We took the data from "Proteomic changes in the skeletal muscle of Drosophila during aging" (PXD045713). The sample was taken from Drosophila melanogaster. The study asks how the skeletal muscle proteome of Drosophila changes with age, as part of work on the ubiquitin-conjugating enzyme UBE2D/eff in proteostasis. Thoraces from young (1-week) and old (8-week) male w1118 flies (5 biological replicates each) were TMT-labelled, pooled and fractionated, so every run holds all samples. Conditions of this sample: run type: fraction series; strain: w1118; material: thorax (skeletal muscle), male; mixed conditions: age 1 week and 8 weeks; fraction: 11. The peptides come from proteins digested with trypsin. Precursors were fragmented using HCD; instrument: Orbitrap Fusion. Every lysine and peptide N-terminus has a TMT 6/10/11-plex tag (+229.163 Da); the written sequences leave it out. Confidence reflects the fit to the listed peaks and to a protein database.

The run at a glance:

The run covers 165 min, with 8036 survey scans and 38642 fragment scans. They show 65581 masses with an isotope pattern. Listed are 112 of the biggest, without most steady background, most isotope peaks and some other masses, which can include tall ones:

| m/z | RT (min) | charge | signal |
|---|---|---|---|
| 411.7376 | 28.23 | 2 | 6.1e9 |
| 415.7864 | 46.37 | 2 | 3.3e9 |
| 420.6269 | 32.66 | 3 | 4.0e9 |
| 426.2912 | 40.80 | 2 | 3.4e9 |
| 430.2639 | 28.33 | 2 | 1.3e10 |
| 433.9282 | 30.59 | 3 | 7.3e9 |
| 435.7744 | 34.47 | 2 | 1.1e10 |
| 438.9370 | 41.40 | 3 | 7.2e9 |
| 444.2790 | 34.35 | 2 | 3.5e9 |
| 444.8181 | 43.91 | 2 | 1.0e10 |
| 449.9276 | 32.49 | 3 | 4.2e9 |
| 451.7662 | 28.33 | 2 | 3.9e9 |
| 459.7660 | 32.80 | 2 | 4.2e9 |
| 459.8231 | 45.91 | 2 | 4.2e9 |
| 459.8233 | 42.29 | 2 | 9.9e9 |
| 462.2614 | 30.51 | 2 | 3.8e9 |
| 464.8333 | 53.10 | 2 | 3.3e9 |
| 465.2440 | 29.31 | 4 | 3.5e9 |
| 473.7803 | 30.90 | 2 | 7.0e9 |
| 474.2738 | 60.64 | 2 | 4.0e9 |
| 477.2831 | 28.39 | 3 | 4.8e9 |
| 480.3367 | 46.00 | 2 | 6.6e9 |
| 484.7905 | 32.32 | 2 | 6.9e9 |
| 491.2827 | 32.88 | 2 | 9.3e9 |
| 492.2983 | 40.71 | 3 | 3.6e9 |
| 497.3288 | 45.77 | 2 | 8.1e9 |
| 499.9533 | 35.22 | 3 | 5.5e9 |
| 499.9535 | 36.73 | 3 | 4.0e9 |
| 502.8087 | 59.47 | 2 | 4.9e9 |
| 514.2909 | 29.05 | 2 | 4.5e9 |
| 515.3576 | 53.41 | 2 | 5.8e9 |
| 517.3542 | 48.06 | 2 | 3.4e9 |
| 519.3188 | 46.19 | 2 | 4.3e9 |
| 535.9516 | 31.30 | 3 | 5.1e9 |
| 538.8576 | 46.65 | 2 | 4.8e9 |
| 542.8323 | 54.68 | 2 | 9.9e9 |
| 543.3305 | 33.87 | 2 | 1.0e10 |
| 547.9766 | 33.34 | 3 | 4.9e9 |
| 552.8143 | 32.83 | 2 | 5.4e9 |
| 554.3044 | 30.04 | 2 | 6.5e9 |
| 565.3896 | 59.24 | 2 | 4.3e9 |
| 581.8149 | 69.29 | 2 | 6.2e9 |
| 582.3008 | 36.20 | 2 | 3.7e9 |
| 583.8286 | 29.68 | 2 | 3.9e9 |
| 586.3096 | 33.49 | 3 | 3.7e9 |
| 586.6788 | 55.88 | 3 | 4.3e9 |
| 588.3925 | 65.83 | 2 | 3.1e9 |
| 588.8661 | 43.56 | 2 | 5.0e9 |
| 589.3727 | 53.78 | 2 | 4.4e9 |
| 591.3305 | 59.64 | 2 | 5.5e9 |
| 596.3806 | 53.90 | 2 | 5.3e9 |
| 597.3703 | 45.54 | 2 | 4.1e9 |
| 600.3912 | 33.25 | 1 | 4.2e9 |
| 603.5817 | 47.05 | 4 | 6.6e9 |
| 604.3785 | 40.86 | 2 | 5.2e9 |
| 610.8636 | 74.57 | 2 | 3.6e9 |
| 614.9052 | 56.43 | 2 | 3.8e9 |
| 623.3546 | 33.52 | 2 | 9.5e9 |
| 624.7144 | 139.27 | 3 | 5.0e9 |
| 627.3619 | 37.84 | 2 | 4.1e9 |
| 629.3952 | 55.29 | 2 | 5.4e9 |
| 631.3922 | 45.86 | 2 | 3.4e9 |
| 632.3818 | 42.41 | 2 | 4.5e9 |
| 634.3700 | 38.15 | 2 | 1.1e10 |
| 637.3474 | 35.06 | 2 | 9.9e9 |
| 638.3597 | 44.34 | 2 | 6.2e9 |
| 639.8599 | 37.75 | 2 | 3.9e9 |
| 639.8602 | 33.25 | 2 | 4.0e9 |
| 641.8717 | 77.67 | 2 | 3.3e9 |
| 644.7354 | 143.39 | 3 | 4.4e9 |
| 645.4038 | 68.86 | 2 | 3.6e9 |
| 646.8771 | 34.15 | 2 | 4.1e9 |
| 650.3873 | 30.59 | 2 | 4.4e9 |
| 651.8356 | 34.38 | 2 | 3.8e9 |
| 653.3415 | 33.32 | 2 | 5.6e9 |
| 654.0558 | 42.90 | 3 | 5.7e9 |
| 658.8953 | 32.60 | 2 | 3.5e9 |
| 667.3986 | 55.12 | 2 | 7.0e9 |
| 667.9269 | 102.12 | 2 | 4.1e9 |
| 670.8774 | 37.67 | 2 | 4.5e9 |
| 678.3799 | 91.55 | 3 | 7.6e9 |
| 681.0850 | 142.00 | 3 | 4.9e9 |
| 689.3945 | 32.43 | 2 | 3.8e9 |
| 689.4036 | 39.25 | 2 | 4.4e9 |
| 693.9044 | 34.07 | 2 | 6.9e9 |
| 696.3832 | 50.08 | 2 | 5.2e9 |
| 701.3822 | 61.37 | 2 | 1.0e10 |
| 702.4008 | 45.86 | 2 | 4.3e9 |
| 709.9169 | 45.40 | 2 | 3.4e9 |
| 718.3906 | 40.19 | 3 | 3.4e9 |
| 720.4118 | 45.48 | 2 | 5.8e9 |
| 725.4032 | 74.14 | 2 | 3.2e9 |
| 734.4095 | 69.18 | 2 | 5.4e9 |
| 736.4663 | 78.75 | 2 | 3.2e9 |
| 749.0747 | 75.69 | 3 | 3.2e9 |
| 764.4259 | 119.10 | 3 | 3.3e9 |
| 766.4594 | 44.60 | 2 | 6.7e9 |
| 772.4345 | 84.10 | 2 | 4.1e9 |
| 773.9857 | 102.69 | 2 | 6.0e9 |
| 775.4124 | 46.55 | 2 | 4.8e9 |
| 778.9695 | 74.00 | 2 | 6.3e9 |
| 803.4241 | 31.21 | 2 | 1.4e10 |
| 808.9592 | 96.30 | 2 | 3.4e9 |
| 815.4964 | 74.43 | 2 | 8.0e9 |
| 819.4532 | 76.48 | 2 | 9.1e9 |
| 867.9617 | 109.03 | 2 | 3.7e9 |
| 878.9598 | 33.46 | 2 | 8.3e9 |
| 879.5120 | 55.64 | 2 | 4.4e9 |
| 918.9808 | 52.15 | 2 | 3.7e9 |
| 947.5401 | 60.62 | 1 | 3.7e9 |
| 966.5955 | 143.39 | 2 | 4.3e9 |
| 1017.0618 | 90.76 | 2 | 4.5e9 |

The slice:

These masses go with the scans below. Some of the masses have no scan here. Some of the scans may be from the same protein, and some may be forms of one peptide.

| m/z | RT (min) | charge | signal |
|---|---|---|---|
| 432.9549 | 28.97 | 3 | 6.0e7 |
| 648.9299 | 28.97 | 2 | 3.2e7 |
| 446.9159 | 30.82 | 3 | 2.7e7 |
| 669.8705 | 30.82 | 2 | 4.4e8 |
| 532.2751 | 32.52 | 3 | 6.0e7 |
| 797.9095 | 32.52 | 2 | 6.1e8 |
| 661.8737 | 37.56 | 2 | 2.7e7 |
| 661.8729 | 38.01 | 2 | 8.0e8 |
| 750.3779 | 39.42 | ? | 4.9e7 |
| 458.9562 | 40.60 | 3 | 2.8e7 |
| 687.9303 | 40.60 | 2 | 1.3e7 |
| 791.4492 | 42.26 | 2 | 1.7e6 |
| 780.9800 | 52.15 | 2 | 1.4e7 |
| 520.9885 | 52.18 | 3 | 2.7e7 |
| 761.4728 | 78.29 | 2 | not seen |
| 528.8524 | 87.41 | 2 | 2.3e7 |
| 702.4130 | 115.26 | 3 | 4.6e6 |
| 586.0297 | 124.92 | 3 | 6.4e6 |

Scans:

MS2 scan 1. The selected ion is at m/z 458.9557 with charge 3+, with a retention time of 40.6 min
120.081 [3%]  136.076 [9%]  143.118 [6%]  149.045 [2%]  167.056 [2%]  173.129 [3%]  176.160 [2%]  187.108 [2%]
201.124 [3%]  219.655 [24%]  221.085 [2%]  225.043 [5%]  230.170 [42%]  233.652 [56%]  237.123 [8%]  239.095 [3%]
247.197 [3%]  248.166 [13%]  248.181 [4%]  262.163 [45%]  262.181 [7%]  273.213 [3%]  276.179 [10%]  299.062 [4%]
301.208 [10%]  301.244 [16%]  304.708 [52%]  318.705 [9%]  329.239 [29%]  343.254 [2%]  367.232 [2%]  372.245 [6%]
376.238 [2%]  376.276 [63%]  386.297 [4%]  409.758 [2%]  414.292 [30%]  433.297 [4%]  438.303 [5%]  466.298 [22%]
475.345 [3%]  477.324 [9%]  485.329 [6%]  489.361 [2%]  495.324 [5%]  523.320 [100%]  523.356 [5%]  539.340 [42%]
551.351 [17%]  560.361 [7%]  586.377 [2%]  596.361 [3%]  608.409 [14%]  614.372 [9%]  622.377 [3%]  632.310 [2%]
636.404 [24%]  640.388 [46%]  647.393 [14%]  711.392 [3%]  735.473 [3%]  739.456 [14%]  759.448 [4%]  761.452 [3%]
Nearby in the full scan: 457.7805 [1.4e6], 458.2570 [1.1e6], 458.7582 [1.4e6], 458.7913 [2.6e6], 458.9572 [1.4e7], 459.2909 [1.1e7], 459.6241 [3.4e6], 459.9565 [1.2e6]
Identified fragments: 376.276 is y1 +K; 539.340 is y2 +Y; 640.388 is y3 +T; 739.456 is y4 +V; 329.239 is b1 +V; 466.298 is b2 +H; 233.652 is b2(2+); 523.320 is b3 +G; 262.163 is b3(2+); 636.404 is b4 +I; 318.705 is b4(2+); 735.473 is b5 +V; 622.377 is y3-H2O; 409.758 is b6-H2O(2+); 301.244 is a1; 438.303 is a2; 495.324 is a3; 608.409 is a4; 173.129 is internal VT-CO; 201.124 is internal VT; 136.076 is Y immonium; 230.170 is intact tag
Top candidate: VHGIVTYK
Confidence in the match: 99%
Protein: Cytochrome b-c1 complex subunit 8 (UQCR-Q, Q9VVH5)

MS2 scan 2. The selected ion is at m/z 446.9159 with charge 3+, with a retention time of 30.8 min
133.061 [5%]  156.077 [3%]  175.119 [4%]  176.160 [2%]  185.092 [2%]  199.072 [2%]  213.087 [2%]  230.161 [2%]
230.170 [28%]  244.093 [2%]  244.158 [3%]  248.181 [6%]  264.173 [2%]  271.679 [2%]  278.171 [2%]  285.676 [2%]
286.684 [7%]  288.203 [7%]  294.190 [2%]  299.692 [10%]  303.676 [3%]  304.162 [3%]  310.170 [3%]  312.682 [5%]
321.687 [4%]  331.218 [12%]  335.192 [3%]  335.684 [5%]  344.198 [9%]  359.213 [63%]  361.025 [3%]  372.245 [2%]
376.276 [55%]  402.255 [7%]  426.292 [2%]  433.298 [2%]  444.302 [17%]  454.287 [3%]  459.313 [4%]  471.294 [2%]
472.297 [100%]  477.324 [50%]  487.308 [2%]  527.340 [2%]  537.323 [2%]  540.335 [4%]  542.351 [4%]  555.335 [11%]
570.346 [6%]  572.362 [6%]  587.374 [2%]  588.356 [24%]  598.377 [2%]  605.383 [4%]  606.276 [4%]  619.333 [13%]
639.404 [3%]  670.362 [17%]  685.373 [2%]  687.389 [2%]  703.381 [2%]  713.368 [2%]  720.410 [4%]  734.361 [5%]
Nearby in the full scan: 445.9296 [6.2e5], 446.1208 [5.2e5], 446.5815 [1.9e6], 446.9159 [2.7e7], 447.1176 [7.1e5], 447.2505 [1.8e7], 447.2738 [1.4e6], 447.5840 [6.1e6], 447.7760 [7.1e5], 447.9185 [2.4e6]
Identified fragments: 376.276 is y1 +K; 477.324 is y2 +T; 605.383 is y3 +Q; 720.410 is y4 +D; 359.213 is b1 +E; 472.297 is b2 +L; 619.333 is b3 +M(ox); 734.361 is b4 +D; 459.313 is y2-H2O; 230.161 is y2-H2O(2+); 587.374 is y3-H2O; 588.356 is y3-NH3; 294.190 is y3-H2O(2+); 703.381 is y4-NH3; 454.287 is b2-H2O; 555.335 is b3-CH4SO; 670.362 is b4-CH4SO; 331.218 is a1; 444.302 is a2; 244.093 is internal DQ; 230.170 is intact tag
Top candidate: ELM(ox)DQTK
Confidence in the match: 50%
Other possibilities: EIM(ox)DQTK, 50%
Protein: Eukaryotic translation initiation factor 2-alpha kinase (PEK, Q9NIV1)

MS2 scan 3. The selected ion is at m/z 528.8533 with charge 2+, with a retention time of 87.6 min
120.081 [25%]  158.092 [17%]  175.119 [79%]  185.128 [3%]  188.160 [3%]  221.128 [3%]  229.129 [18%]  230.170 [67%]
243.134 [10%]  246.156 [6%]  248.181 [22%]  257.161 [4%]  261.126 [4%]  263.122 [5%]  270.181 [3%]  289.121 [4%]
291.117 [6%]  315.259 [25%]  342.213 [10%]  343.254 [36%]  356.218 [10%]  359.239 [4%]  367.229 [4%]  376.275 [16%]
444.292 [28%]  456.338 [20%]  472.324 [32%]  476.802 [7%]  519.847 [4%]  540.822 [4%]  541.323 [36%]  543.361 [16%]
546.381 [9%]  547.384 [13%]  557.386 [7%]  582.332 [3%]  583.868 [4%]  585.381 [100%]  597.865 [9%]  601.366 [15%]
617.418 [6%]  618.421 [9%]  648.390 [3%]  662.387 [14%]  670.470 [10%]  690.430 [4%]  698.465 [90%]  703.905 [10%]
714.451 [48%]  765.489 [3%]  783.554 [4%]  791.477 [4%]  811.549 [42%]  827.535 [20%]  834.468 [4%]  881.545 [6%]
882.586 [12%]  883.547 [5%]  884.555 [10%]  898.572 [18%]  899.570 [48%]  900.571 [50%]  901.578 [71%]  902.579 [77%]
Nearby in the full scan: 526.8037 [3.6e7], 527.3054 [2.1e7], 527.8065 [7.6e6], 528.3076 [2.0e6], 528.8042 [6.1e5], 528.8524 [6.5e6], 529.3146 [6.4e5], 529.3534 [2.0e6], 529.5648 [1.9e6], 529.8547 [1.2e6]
Identified fragments: 175.119 is y1 +R; 246.156 is y2 +A; 359.239 is y3 +I; 472.324 is y4 +L; 601.366 is y5 +E; 714.451 is y6 +L; 343.254 is b1 +L; 456.338 is b2 +L; 585.381 is b3 +E; 698.465 is b4 +L; 811.549 is b5 +I; 882.586 is b6 +A; 158.092 is y1-NH3; 229.129 is y2-NH3; 342.213 is y3-NH3; 315.259 is a1; 557.386 is a3; 670.470 is a4; 783.554 is a5; 519.847 is prec-H2O(2+); 185.128 is internal IA; 243.134 is internal LE; 356.218 is internal LEL; 230.170 is intact tag
Top candidate: LLELIAR
Confidence in the match: 40%
Other possibilities: LLLEIAR, 20%; LLLELAR, 5%; ILIEIAR, 5%

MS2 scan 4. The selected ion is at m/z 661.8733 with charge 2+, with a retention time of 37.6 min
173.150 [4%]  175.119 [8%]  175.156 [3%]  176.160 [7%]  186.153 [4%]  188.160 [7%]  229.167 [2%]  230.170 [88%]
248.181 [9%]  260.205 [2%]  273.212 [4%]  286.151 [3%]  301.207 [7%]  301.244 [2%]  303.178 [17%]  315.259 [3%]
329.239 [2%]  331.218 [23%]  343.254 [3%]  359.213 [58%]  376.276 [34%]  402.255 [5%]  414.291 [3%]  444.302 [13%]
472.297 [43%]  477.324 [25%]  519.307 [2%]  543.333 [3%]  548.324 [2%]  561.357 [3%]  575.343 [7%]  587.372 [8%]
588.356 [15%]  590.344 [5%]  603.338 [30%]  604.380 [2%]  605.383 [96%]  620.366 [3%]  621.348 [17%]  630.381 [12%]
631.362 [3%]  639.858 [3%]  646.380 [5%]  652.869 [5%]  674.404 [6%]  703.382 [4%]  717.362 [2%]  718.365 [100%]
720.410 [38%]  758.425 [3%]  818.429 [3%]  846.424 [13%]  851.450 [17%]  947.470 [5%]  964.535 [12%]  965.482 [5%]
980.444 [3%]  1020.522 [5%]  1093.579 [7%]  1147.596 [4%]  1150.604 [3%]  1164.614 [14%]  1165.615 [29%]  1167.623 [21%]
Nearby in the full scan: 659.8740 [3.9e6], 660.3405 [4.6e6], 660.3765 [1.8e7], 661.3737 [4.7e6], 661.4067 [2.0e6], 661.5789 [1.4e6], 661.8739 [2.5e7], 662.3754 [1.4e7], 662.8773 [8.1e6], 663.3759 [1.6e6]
Identified fragments: 376.276 is y1 +K; 477.324 is y2 +T; 605.383 is y3 +Q; 720.410 is y4 +D; 851.450 is y5 +M; 964.535 is y6 +L; 359.213 is b1 +E; 472.297 is b2 +L; 603.338 is b3 +M; 718.365 is b4 +D; 846.424 is b5 +Q; 947.470 is b6 +T; 587.372 is y3-H2O; 588.356 is y3-NH3; 703.382 is y4-NH3; 331.218 is a1; 444.302 is a2; 575.343 is a3; 818.429 is a5; 652.869 is prec-H2O(2+); 230.170 is intact tag
Top candidate: ELMDQTK
Confidence in the match: 50%
Other possibilities: EIMDQTK, 50%
Protein: Eukaryotic translation initiation factor 2-alpha kinase (PEK, Q9NIV1)

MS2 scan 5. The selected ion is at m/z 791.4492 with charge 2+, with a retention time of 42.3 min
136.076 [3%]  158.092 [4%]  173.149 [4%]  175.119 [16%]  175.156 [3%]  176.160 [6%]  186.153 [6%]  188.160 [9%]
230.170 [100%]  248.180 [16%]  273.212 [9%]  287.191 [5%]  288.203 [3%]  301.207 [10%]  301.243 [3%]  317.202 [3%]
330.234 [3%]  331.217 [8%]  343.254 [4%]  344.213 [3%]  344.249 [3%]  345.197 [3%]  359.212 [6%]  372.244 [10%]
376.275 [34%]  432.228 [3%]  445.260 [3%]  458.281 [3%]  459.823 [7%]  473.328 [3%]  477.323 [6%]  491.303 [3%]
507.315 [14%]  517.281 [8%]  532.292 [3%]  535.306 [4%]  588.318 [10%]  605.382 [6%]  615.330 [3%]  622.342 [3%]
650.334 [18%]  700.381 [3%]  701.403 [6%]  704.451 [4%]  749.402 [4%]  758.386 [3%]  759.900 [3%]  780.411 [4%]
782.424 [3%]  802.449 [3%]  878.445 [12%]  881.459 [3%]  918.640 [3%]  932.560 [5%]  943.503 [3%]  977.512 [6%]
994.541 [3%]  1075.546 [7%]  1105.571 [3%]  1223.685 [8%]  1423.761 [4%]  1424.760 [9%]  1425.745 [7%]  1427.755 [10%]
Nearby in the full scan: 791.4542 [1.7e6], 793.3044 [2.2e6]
Identified fragments: 376.275 is y1 +K; 477.323 is y2 +T; 605.382 is y3 +Q; 704.451 is y4 +V; 932.560 is y6 +VE; 301.207 is b1 +A; 372.244 is b2 +A; 535.306 is b3 +Y; 650.334 is b4 +D; 749.402 is b5 +V; 878.445 is b6 +E; 977.512 is b7 +V; 1105.571 is b8 +Q; 273.212 is a1; 344.249 is a2; 507.315 is a3; 622.342 is a4; 136.076 is Y immonium; 230.170 is intact tag
Top candidate: AAYDVEVQTK
Confidence in the match: 99%
Protein: Flotillin-1 (Flo1, O61491)

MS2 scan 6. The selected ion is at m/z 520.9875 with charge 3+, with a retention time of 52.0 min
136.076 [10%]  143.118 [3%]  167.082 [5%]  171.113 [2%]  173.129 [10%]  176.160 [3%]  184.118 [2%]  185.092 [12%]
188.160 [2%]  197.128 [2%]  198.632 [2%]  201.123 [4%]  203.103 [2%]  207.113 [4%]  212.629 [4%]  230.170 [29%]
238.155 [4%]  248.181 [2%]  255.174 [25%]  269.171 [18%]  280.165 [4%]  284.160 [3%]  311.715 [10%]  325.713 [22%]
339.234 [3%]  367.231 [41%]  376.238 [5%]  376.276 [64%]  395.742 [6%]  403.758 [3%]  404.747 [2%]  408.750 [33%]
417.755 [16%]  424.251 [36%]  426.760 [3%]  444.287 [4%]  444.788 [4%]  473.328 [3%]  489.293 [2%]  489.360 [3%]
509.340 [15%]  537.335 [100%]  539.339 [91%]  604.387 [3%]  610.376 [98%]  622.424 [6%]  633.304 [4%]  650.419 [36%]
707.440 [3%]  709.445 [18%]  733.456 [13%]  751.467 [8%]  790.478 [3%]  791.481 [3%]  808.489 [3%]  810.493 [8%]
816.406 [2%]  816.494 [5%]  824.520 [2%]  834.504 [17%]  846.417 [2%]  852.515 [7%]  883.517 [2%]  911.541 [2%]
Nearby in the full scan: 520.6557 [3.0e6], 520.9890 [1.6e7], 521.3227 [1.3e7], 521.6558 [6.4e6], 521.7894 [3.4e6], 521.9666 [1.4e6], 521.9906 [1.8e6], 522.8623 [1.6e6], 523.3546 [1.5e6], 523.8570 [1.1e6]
Identified fragments: 376.276 is y1 +K; 539.339 is y2 +Y; 610.376 is y3 +A; 709.445 is y4 +V; 810.493 is y5 +T; 911.541 is y6 +T; 367.231 is b1 +H; 184.118 is b1(2+); 424.251 is b2 +G; 212.629 is b2(2+); 537.335 is b3 +L; 269.171 is b3(2+); 650.419 is b4 +L; 325.713 is b4(2+); 751.467 is b5 +T; 376.238 is b5(2+); 852.515 is b6 +T; 426.760 is b6(2+); 733.456 is b5-H2O; 834.504 is b6-H2O; 417.755 is b6-H2O(2+); 339.234 is a1; 509.340 is a3; 622.424 is a4; 824.520 is a6; 143.118 is internal GL-CO; 171.113 is internal GL; 173.129 is internal TV-CO; 185.092 is internal TT-H2O; 201.123 is internal TV; 203.103 is internal TT; 136.076 is Y immonium; 230.170 is intact tag
Top candidate: HGLLTTVAYK
Confidence in the match: 99%
Protein: glycerol kinase (Gk2, Q961K9)

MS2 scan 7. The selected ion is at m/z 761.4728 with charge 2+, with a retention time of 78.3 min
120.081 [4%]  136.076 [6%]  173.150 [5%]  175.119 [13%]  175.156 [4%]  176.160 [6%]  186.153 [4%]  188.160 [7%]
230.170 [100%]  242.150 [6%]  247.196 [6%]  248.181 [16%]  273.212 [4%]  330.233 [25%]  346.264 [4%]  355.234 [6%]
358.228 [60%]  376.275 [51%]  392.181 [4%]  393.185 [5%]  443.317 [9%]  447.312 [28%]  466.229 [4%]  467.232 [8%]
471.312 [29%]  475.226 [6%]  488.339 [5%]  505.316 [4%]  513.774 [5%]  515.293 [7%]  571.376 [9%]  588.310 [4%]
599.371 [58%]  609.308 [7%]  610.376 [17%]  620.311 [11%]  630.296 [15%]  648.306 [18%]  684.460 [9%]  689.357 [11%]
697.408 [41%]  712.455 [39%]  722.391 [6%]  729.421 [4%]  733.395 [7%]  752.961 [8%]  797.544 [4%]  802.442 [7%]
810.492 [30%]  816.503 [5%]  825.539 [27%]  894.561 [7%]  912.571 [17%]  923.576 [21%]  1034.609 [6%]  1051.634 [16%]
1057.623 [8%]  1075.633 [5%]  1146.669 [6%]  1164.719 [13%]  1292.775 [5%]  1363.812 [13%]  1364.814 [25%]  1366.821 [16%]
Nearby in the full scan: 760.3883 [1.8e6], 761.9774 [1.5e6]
Identified fragments: 376.275 is y1 +K; 447.312 is y2 +A; 610.376 is y3 +Y; 697.408 is y4 +S; 810.492 is y5 +L; 923.576 is y6 +L; 1051.634 is y7 +Q; 1164.719 is y8 +L; 358.228 is b1 +Q; 471.312 is b2 +L; 599.371 is b3 +Q; 712.455 is b4 +L; 825.539 is b5 +L; 912.571 is b6 +S; 1075.633 is b7 +Y; 1146.669 is b8 +A; 1034.609 is y7-NH3; 894.561 is b6-H2O; 1057.623 is b7-H2O; 330.233 is a1; 443.317 is a2; 571.376 is a3; 684.460 is a4; 797.544 is a5; 752.961 is prec-NH3(2+); 242.150 is internal LQ; 355.234 is internal LQL; 136.076 is Y immonium; 230.170 is intact tag
Top candidate: QLQLLSYAK
Confidence in the match: 99%
Protein: AT14664p (Dh44, Q8MZC1)

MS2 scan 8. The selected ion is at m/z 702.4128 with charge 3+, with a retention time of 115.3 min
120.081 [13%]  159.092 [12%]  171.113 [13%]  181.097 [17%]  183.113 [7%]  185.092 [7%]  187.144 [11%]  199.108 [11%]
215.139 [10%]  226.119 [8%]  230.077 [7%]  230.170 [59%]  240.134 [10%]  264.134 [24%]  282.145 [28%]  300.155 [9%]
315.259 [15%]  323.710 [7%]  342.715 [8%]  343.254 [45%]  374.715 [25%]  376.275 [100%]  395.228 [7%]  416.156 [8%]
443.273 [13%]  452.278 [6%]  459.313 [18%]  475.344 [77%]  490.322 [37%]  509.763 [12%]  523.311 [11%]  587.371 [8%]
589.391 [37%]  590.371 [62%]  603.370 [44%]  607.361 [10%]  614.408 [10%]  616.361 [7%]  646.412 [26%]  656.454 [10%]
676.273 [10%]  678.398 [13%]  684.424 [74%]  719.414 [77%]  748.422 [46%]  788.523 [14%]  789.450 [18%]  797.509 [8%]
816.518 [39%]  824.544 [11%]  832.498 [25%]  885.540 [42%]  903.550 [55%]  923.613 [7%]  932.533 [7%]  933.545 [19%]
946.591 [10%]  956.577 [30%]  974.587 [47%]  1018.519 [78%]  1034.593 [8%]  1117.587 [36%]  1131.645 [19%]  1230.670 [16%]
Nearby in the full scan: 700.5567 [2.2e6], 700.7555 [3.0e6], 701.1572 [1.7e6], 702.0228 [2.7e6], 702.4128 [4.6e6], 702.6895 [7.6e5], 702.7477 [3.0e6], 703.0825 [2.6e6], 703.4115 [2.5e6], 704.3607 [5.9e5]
Identified fragments: 376.275 is y1 +K; 475.344 is y2 +V; 590.371 is y3 +D; 719.414 is y4 +E; 832.498 is y5 +L; 933.545 is y6 +T; 1034.593 is y7 +T; 1131.645 is y8 +P; 343.254 is b1 +I; 490.322 is b2 +F; 589.391 is b3 +V; 646.412 is b4 +G; 816.518 is b6 +GL; 903.550 is b7 +S; 974.587 is b8 +A; 885.540 is b7-H2O; 956.577 is b8-H2O; 315.259 is a1; 788.523 is a6; 946.591 is a8; 171.113 is internal GL; 181.097 is internal PT-H2O; 187.144 is internal TL-CO; 199.108 is internal PT; 215.139 is internal TL; 282.145 is internal PTT-H2O; 300.155 is internal PTT; 120.081 is F immonium; 230.170 is intact tag
Top candidate: IFVGGLSAPTTLEDVK
Confidence in the match: 99%
Protein: RNA-binding protein Musashi homolog Rbp6 (Rbp6, Q9VVE5)

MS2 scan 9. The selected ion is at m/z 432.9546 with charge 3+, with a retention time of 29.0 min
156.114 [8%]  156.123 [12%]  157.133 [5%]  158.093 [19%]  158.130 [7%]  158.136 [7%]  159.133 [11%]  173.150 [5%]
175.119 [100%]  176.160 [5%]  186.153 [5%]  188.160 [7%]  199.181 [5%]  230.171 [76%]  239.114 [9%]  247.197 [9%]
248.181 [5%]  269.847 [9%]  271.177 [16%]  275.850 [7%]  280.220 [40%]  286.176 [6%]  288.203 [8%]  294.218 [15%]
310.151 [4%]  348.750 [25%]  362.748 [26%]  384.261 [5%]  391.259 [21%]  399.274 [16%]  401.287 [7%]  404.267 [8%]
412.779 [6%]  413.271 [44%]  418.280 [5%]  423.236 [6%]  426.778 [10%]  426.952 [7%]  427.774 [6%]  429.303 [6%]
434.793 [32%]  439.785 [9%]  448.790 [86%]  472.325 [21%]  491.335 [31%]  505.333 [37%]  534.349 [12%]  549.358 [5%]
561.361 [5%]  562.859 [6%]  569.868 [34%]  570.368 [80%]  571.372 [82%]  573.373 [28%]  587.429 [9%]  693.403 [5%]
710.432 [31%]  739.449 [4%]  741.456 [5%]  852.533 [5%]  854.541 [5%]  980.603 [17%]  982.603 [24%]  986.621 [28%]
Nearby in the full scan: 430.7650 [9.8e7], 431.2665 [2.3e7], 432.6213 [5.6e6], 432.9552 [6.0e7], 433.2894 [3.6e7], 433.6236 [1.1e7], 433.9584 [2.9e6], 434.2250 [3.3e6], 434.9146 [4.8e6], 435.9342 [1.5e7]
Identified fragments: 175.119 is y1 +R; 288.203 is y2 +L; 401.287 is y3 +L; 472.325 is y4 +A; 573.373 is y5 +T; 710.432 is y6 +H; 587.429 is b1 +K; 294.218 is b1(2+); 362.748 is b2(2+) +H; 413.271 is b3(2+) +T; 448.790 is b4(2+) +A; 505.333 is b5(2+) +L; 158.093 is y1-NH3; 271.177 is y2-NH3; 384.261 is y3-NH3; 693.403 is y6-NH3; 404.267 is b3-H2O(2+); 439.785 is b4-H2O(2+); 426.952 is prec-H2O(3+); 239.114 is internal HT; 286.176 is internal TAL; 310.151 is internal HTA; 423.236 is internal HTAL; 230.171 is intact tag
Top candidate: KHTALLR
Confidence in the match: 99%
Protein: Cytochrome b-c1 complex subunit 8 (UQCR-Q, Q9VVH5)

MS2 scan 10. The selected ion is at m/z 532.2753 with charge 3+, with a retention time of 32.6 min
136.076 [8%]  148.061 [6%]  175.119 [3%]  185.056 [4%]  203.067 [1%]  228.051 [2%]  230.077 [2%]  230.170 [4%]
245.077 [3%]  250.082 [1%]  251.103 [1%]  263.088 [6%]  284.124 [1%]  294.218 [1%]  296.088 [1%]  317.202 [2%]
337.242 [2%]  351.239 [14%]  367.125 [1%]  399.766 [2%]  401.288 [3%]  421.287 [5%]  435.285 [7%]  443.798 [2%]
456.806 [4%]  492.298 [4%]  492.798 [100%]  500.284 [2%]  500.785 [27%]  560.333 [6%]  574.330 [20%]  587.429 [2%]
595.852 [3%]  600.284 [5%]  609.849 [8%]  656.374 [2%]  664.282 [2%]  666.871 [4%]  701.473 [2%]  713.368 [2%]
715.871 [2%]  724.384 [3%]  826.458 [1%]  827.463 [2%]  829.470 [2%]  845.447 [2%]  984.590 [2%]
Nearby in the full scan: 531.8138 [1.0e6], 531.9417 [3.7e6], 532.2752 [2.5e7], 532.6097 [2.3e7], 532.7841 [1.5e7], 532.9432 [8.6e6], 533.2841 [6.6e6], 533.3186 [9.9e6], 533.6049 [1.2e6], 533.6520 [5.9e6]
Identified fragments: 148.061 is y1 +E; 263.088 is y2 +D; 587.429 is b1 +K; 294.218 is b1(2+); 701.473 is b2 +N; 351.239 is b2(2+); 399.766 is b3(2+) +P; 435.285 is b4(2+) +A; 984.590 is b5 +D; 492.798 is b5(2+); 574.330 is b6(2+) +Y; 609.849 is b7(2+) +A; 666.871 is b8(2+) +N; 724.384 is b9(2+) +D; 245.077 is y2-H2O; 715.871 is b9-NH3(2+); 230.077 is internal ND; 284.124 is internal PAD; 136.076 is Y immonium; 230.170 is intact tag
Top candidate: KNPADYANDE
Confidence in the match: 99%
Protein: Cytochrome b-c1 complex subunit 8 (UQCR-Q, Q9VVH5)

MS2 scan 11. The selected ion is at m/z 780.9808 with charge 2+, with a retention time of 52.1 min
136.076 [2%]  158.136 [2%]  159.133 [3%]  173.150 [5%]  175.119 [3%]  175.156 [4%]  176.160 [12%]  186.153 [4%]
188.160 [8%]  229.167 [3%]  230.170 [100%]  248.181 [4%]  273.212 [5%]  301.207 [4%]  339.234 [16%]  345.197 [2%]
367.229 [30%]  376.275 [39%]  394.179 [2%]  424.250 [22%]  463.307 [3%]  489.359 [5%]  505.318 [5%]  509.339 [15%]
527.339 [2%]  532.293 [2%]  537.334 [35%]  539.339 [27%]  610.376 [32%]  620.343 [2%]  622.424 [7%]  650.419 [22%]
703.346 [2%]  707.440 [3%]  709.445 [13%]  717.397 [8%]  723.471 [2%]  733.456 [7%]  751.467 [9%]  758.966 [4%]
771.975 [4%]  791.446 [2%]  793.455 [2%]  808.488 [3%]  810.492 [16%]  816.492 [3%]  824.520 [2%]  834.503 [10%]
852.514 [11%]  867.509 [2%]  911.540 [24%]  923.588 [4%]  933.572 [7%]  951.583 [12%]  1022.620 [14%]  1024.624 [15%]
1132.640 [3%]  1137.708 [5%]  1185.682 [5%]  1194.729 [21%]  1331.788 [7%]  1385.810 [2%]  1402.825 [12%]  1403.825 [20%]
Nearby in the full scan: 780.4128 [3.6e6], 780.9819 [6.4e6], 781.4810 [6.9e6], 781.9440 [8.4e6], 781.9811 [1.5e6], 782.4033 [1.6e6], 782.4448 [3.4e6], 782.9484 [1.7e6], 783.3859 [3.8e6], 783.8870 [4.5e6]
Same neutral mass as scan 6, in a different charge state and at about the same time. Recurring here: that scan's b5, b6, y1, y2, y3, y4, y5 and y6.
Identified fragments: 376.275 is y1 +K; 539.339 is y2 +Y; 610.376 is y3 +A; 709.445 is y4 +V; 810.492 is y5 +T; 911.540 is y6 +T; 1024.624 is y7 +L; 1137.708 is y8 +L; 1194.729 is y9 +G; 367.229 is b1 +H; 424.250 is b2 +G; 537.334 is b3 +L; 650.419 is b4 +L; 751.467 is b5 +T; 852.514 is b6 +T; 951.583 is b7 +V; 1022.620 is b8 +A; 1185.682 is b9 +Y; 733.456 is b5-H2O; 834.503 is b6-H2O; 933.572 is b7-H2O; 339.234 is a1; 509.339 is a3; 622.424 is a4; 723.471 is a5; 824.520 is a6; 923.588 is a7; 771.975 is prec-H2O(2+); 136.076 is Y immonium; 230.170 is intact tag
Top candidate: HGLLTTVAYK
Confidence in the match: 99%
Protein: glycerol kinase (Gk2, Q961K9)

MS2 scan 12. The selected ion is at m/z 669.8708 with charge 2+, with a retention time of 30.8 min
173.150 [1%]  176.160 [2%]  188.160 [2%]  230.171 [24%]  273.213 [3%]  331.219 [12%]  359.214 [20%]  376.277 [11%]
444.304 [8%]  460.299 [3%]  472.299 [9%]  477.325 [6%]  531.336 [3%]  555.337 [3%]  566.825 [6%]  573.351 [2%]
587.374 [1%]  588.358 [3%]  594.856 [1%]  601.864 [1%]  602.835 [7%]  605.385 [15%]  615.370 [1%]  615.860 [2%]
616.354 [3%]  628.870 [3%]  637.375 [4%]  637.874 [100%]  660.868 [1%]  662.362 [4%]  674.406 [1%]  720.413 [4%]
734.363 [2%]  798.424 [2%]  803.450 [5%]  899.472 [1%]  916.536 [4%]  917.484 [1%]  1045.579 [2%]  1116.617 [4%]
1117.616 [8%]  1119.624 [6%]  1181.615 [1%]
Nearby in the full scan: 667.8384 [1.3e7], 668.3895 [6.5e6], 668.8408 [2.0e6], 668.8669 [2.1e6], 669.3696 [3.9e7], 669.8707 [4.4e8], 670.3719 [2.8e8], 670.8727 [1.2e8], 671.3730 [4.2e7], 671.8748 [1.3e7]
Identified fragments: 376.277 is y1 +K; 477.325 is y2 +T; 605.385 is y3 +Q; 720.413 is y4 +D; 359.214 is b1 +E; 472.299 is b2 +L; 734.363 is b4 +M(ox)D; 460.299 is y2-NH3; 587.374 is y3-H2O; 588.358 is y3-NH3; 803.450 is y5-CH4SO; 916.536 is y6-CH4SO; 555.337 is b3-CH4SO; 798.424 is b5-CH4SO; 899.472 is b6-CH4SO; 331.219 is a1; 444.304 is a2; 637.874 is prec-CH4SO(2+); 660.868 is prec-H2O(2+); 230.171 is intact tag
Top candidate: ELM(ox)DQTK
Confidence in the match: 50%
Other possibilities: EIM(ox)DQTK, 50%
Protein: Eukaryotic translation initiation factor 2-alpha kinase (PEK, Q9NIV1)

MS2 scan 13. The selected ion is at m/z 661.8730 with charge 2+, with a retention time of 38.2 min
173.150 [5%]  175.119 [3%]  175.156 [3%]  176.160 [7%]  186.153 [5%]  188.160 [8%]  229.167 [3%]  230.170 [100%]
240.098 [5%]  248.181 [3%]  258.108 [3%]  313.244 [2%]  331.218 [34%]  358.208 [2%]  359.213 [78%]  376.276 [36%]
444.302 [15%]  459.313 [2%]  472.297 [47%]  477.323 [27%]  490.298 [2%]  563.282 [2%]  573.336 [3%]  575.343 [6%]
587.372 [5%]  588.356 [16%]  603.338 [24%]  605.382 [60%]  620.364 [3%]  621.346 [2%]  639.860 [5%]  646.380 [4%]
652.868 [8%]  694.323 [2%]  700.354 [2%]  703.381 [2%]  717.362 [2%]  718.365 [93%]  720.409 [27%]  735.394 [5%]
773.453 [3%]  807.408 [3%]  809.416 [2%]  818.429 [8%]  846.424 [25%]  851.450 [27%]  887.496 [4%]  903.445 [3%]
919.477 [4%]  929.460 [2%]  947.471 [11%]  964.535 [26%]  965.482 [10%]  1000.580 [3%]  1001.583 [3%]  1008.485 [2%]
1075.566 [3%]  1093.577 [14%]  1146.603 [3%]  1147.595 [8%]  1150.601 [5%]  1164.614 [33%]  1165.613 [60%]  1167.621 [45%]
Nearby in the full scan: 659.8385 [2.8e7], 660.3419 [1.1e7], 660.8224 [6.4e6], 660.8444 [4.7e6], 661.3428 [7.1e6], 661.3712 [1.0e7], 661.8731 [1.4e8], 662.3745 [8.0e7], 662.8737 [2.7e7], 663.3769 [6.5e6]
Identified fragments: 376.276 is y1 +K; 477.323 is y2 +T; 605.382 is y3 +Q; 720.409 is y4 +D; 851.450 is y5 +M; 964.535 is y6 +L; 359.213 is b1 +E; 472.297 is b2 +L; 603.338 is b3 +M; 718.365 is b4 +D; 846.424 is b5 +Q; 947.471 is b6 +T; 459.313 is y2-H2O; 587.372 is y3-H2O; 588.356 is y3-NH3; 703.381 is y4-NH3; 700.354 is b4-H2O; 929.460 is b6-H2O; 331.218 is a1; 444.302 is a2; 575.343 is a3; 818.429 is a5; 919.477 is a6; 652.868 is prec-H2O(2+); 230.170 is intact tag
Top candidate: ELMDQTK
Confidence in the match: 50%
Other possibilities: EIMDQTK, 50%
Protein: Eukaryotic translation initiation factor 2-alpha kinase (PEK, Q9NIV1)

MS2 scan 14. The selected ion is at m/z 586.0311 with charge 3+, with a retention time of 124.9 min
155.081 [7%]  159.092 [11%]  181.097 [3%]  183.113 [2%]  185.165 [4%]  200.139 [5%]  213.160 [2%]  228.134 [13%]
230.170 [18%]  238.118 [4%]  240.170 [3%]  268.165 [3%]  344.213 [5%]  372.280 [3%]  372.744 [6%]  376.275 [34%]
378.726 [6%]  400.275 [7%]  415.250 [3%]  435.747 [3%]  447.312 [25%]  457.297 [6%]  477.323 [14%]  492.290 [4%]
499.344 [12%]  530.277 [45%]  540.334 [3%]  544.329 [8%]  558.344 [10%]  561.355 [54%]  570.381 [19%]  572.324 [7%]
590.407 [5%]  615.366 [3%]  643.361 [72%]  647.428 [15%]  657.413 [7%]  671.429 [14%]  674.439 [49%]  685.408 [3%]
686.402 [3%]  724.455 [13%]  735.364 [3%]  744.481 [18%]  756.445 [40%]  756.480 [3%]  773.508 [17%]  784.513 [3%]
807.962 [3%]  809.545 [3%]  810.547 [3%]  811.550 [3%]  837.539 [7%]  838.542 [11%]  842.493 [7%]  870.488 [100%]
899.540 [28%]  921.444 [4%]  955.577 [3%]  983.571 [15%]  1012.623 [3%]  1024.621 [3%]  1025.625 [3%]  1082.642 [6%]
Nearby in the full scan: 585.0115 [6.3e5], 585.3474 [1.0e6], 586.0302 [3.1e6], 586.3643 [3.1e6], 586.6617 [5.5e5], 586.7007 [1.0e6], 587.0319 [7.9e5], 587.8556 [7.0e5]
Identified fragments: 376.275 is y1 +K; 447.312 is y2 +A; 561.355 is y3 +N; 674.439 is y4 +L; 773.508 is y5 +V; 344.213 is b1 +N; 415.250 is b2 +A; 530.277 is b3 +D; 643.361 is b4 +I; 756.445 is b5 +L; 870.488 is b6 +N; 983.571 is b7 +I; 1082.642 is b8 +V; 544.329 is y3-NH3; 657.413 is y4-NH3; 756.480 is y5-NH3; 615.366 is a4; 842.493 is a6; 955.577 is a7; 185.165 is internal IV-CO; 200.139 is internal LN-CO; 213.160 is internal IV; 228.134 is internal LN; 230.170 is intact tag
Top candidate: NADILNIVLNAK
Confidence in the match: 99%
Protein: FI02855p (CG13339-RA, B3DML5)

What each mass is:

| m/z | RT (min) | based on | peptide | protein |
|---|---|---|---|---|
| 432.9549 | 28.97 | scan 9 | KHTALLR | UQCR-Q |
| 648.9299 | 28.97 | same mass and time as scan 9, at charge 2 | KHTALLR | UQCR-Q |
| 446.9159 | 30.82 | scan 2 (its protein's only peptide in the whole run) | ELM(ox)DQTK (I or L uncertain) | PEK (rests on one peptide) |
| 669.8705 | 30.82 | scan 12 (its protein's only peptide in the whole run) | ELM(ox)DQTK (I or L uncertain) | PEK (rests on one peptide) |
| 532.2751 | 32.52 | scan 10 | KNPADYANDE | UQCR-Q |
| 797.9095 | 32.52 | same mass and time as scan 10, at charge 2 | KNPADYANDE | UQCR-Q |
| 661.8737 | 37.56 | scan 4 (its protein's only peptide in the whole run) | ELMDQTK (I or L uncertain) | PEK (rests on one peptide) |
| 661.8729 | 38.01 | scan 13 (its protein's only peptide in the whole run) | ELMDQTK (I or L uncertain) | PEK (rests on one peptide) |
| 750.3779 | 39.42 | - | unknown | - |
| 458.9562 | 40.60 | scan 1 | VHGIVTYK | UQCR-Q |
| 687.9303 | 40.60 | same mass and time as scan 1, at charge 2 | VHGIVTYK | UQCR-Q |
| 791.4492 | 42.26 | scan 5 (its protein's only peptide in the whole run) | AAYDVEVQTK | Flo1 (rests on one peptide) |
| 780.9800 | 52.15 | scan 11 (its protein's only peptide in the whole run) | HGLLTTVAYK | Gk2 (rests on one peptide) |
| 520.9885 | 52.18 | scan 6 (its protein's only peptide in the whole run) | HGLLTTVAYK | Gk2 (rests on one peptide) |
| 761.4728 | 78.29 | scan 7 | QLQLLSYAK | Dh44 |
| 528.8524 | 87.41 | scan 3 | LLELIAR (only a guess) | - |
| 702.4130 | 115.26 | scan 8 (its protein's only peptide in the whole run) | IFVGGLSAPTTLEDVK | Rbp6 (rests on one peptide) |
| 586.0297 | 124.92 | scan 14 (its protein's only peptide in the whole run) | NADILNIVLNAK | FI02855p (B3DML5) (rests on one peptide) |

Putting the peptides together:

- Scans 1, 9 and 10: 3 peptides of Cytochrome b-c1 complex subunit 8 (UQCR-Q, Q9VVH5). These scans cover residues 18-25 and 73-89 of its 89 residues.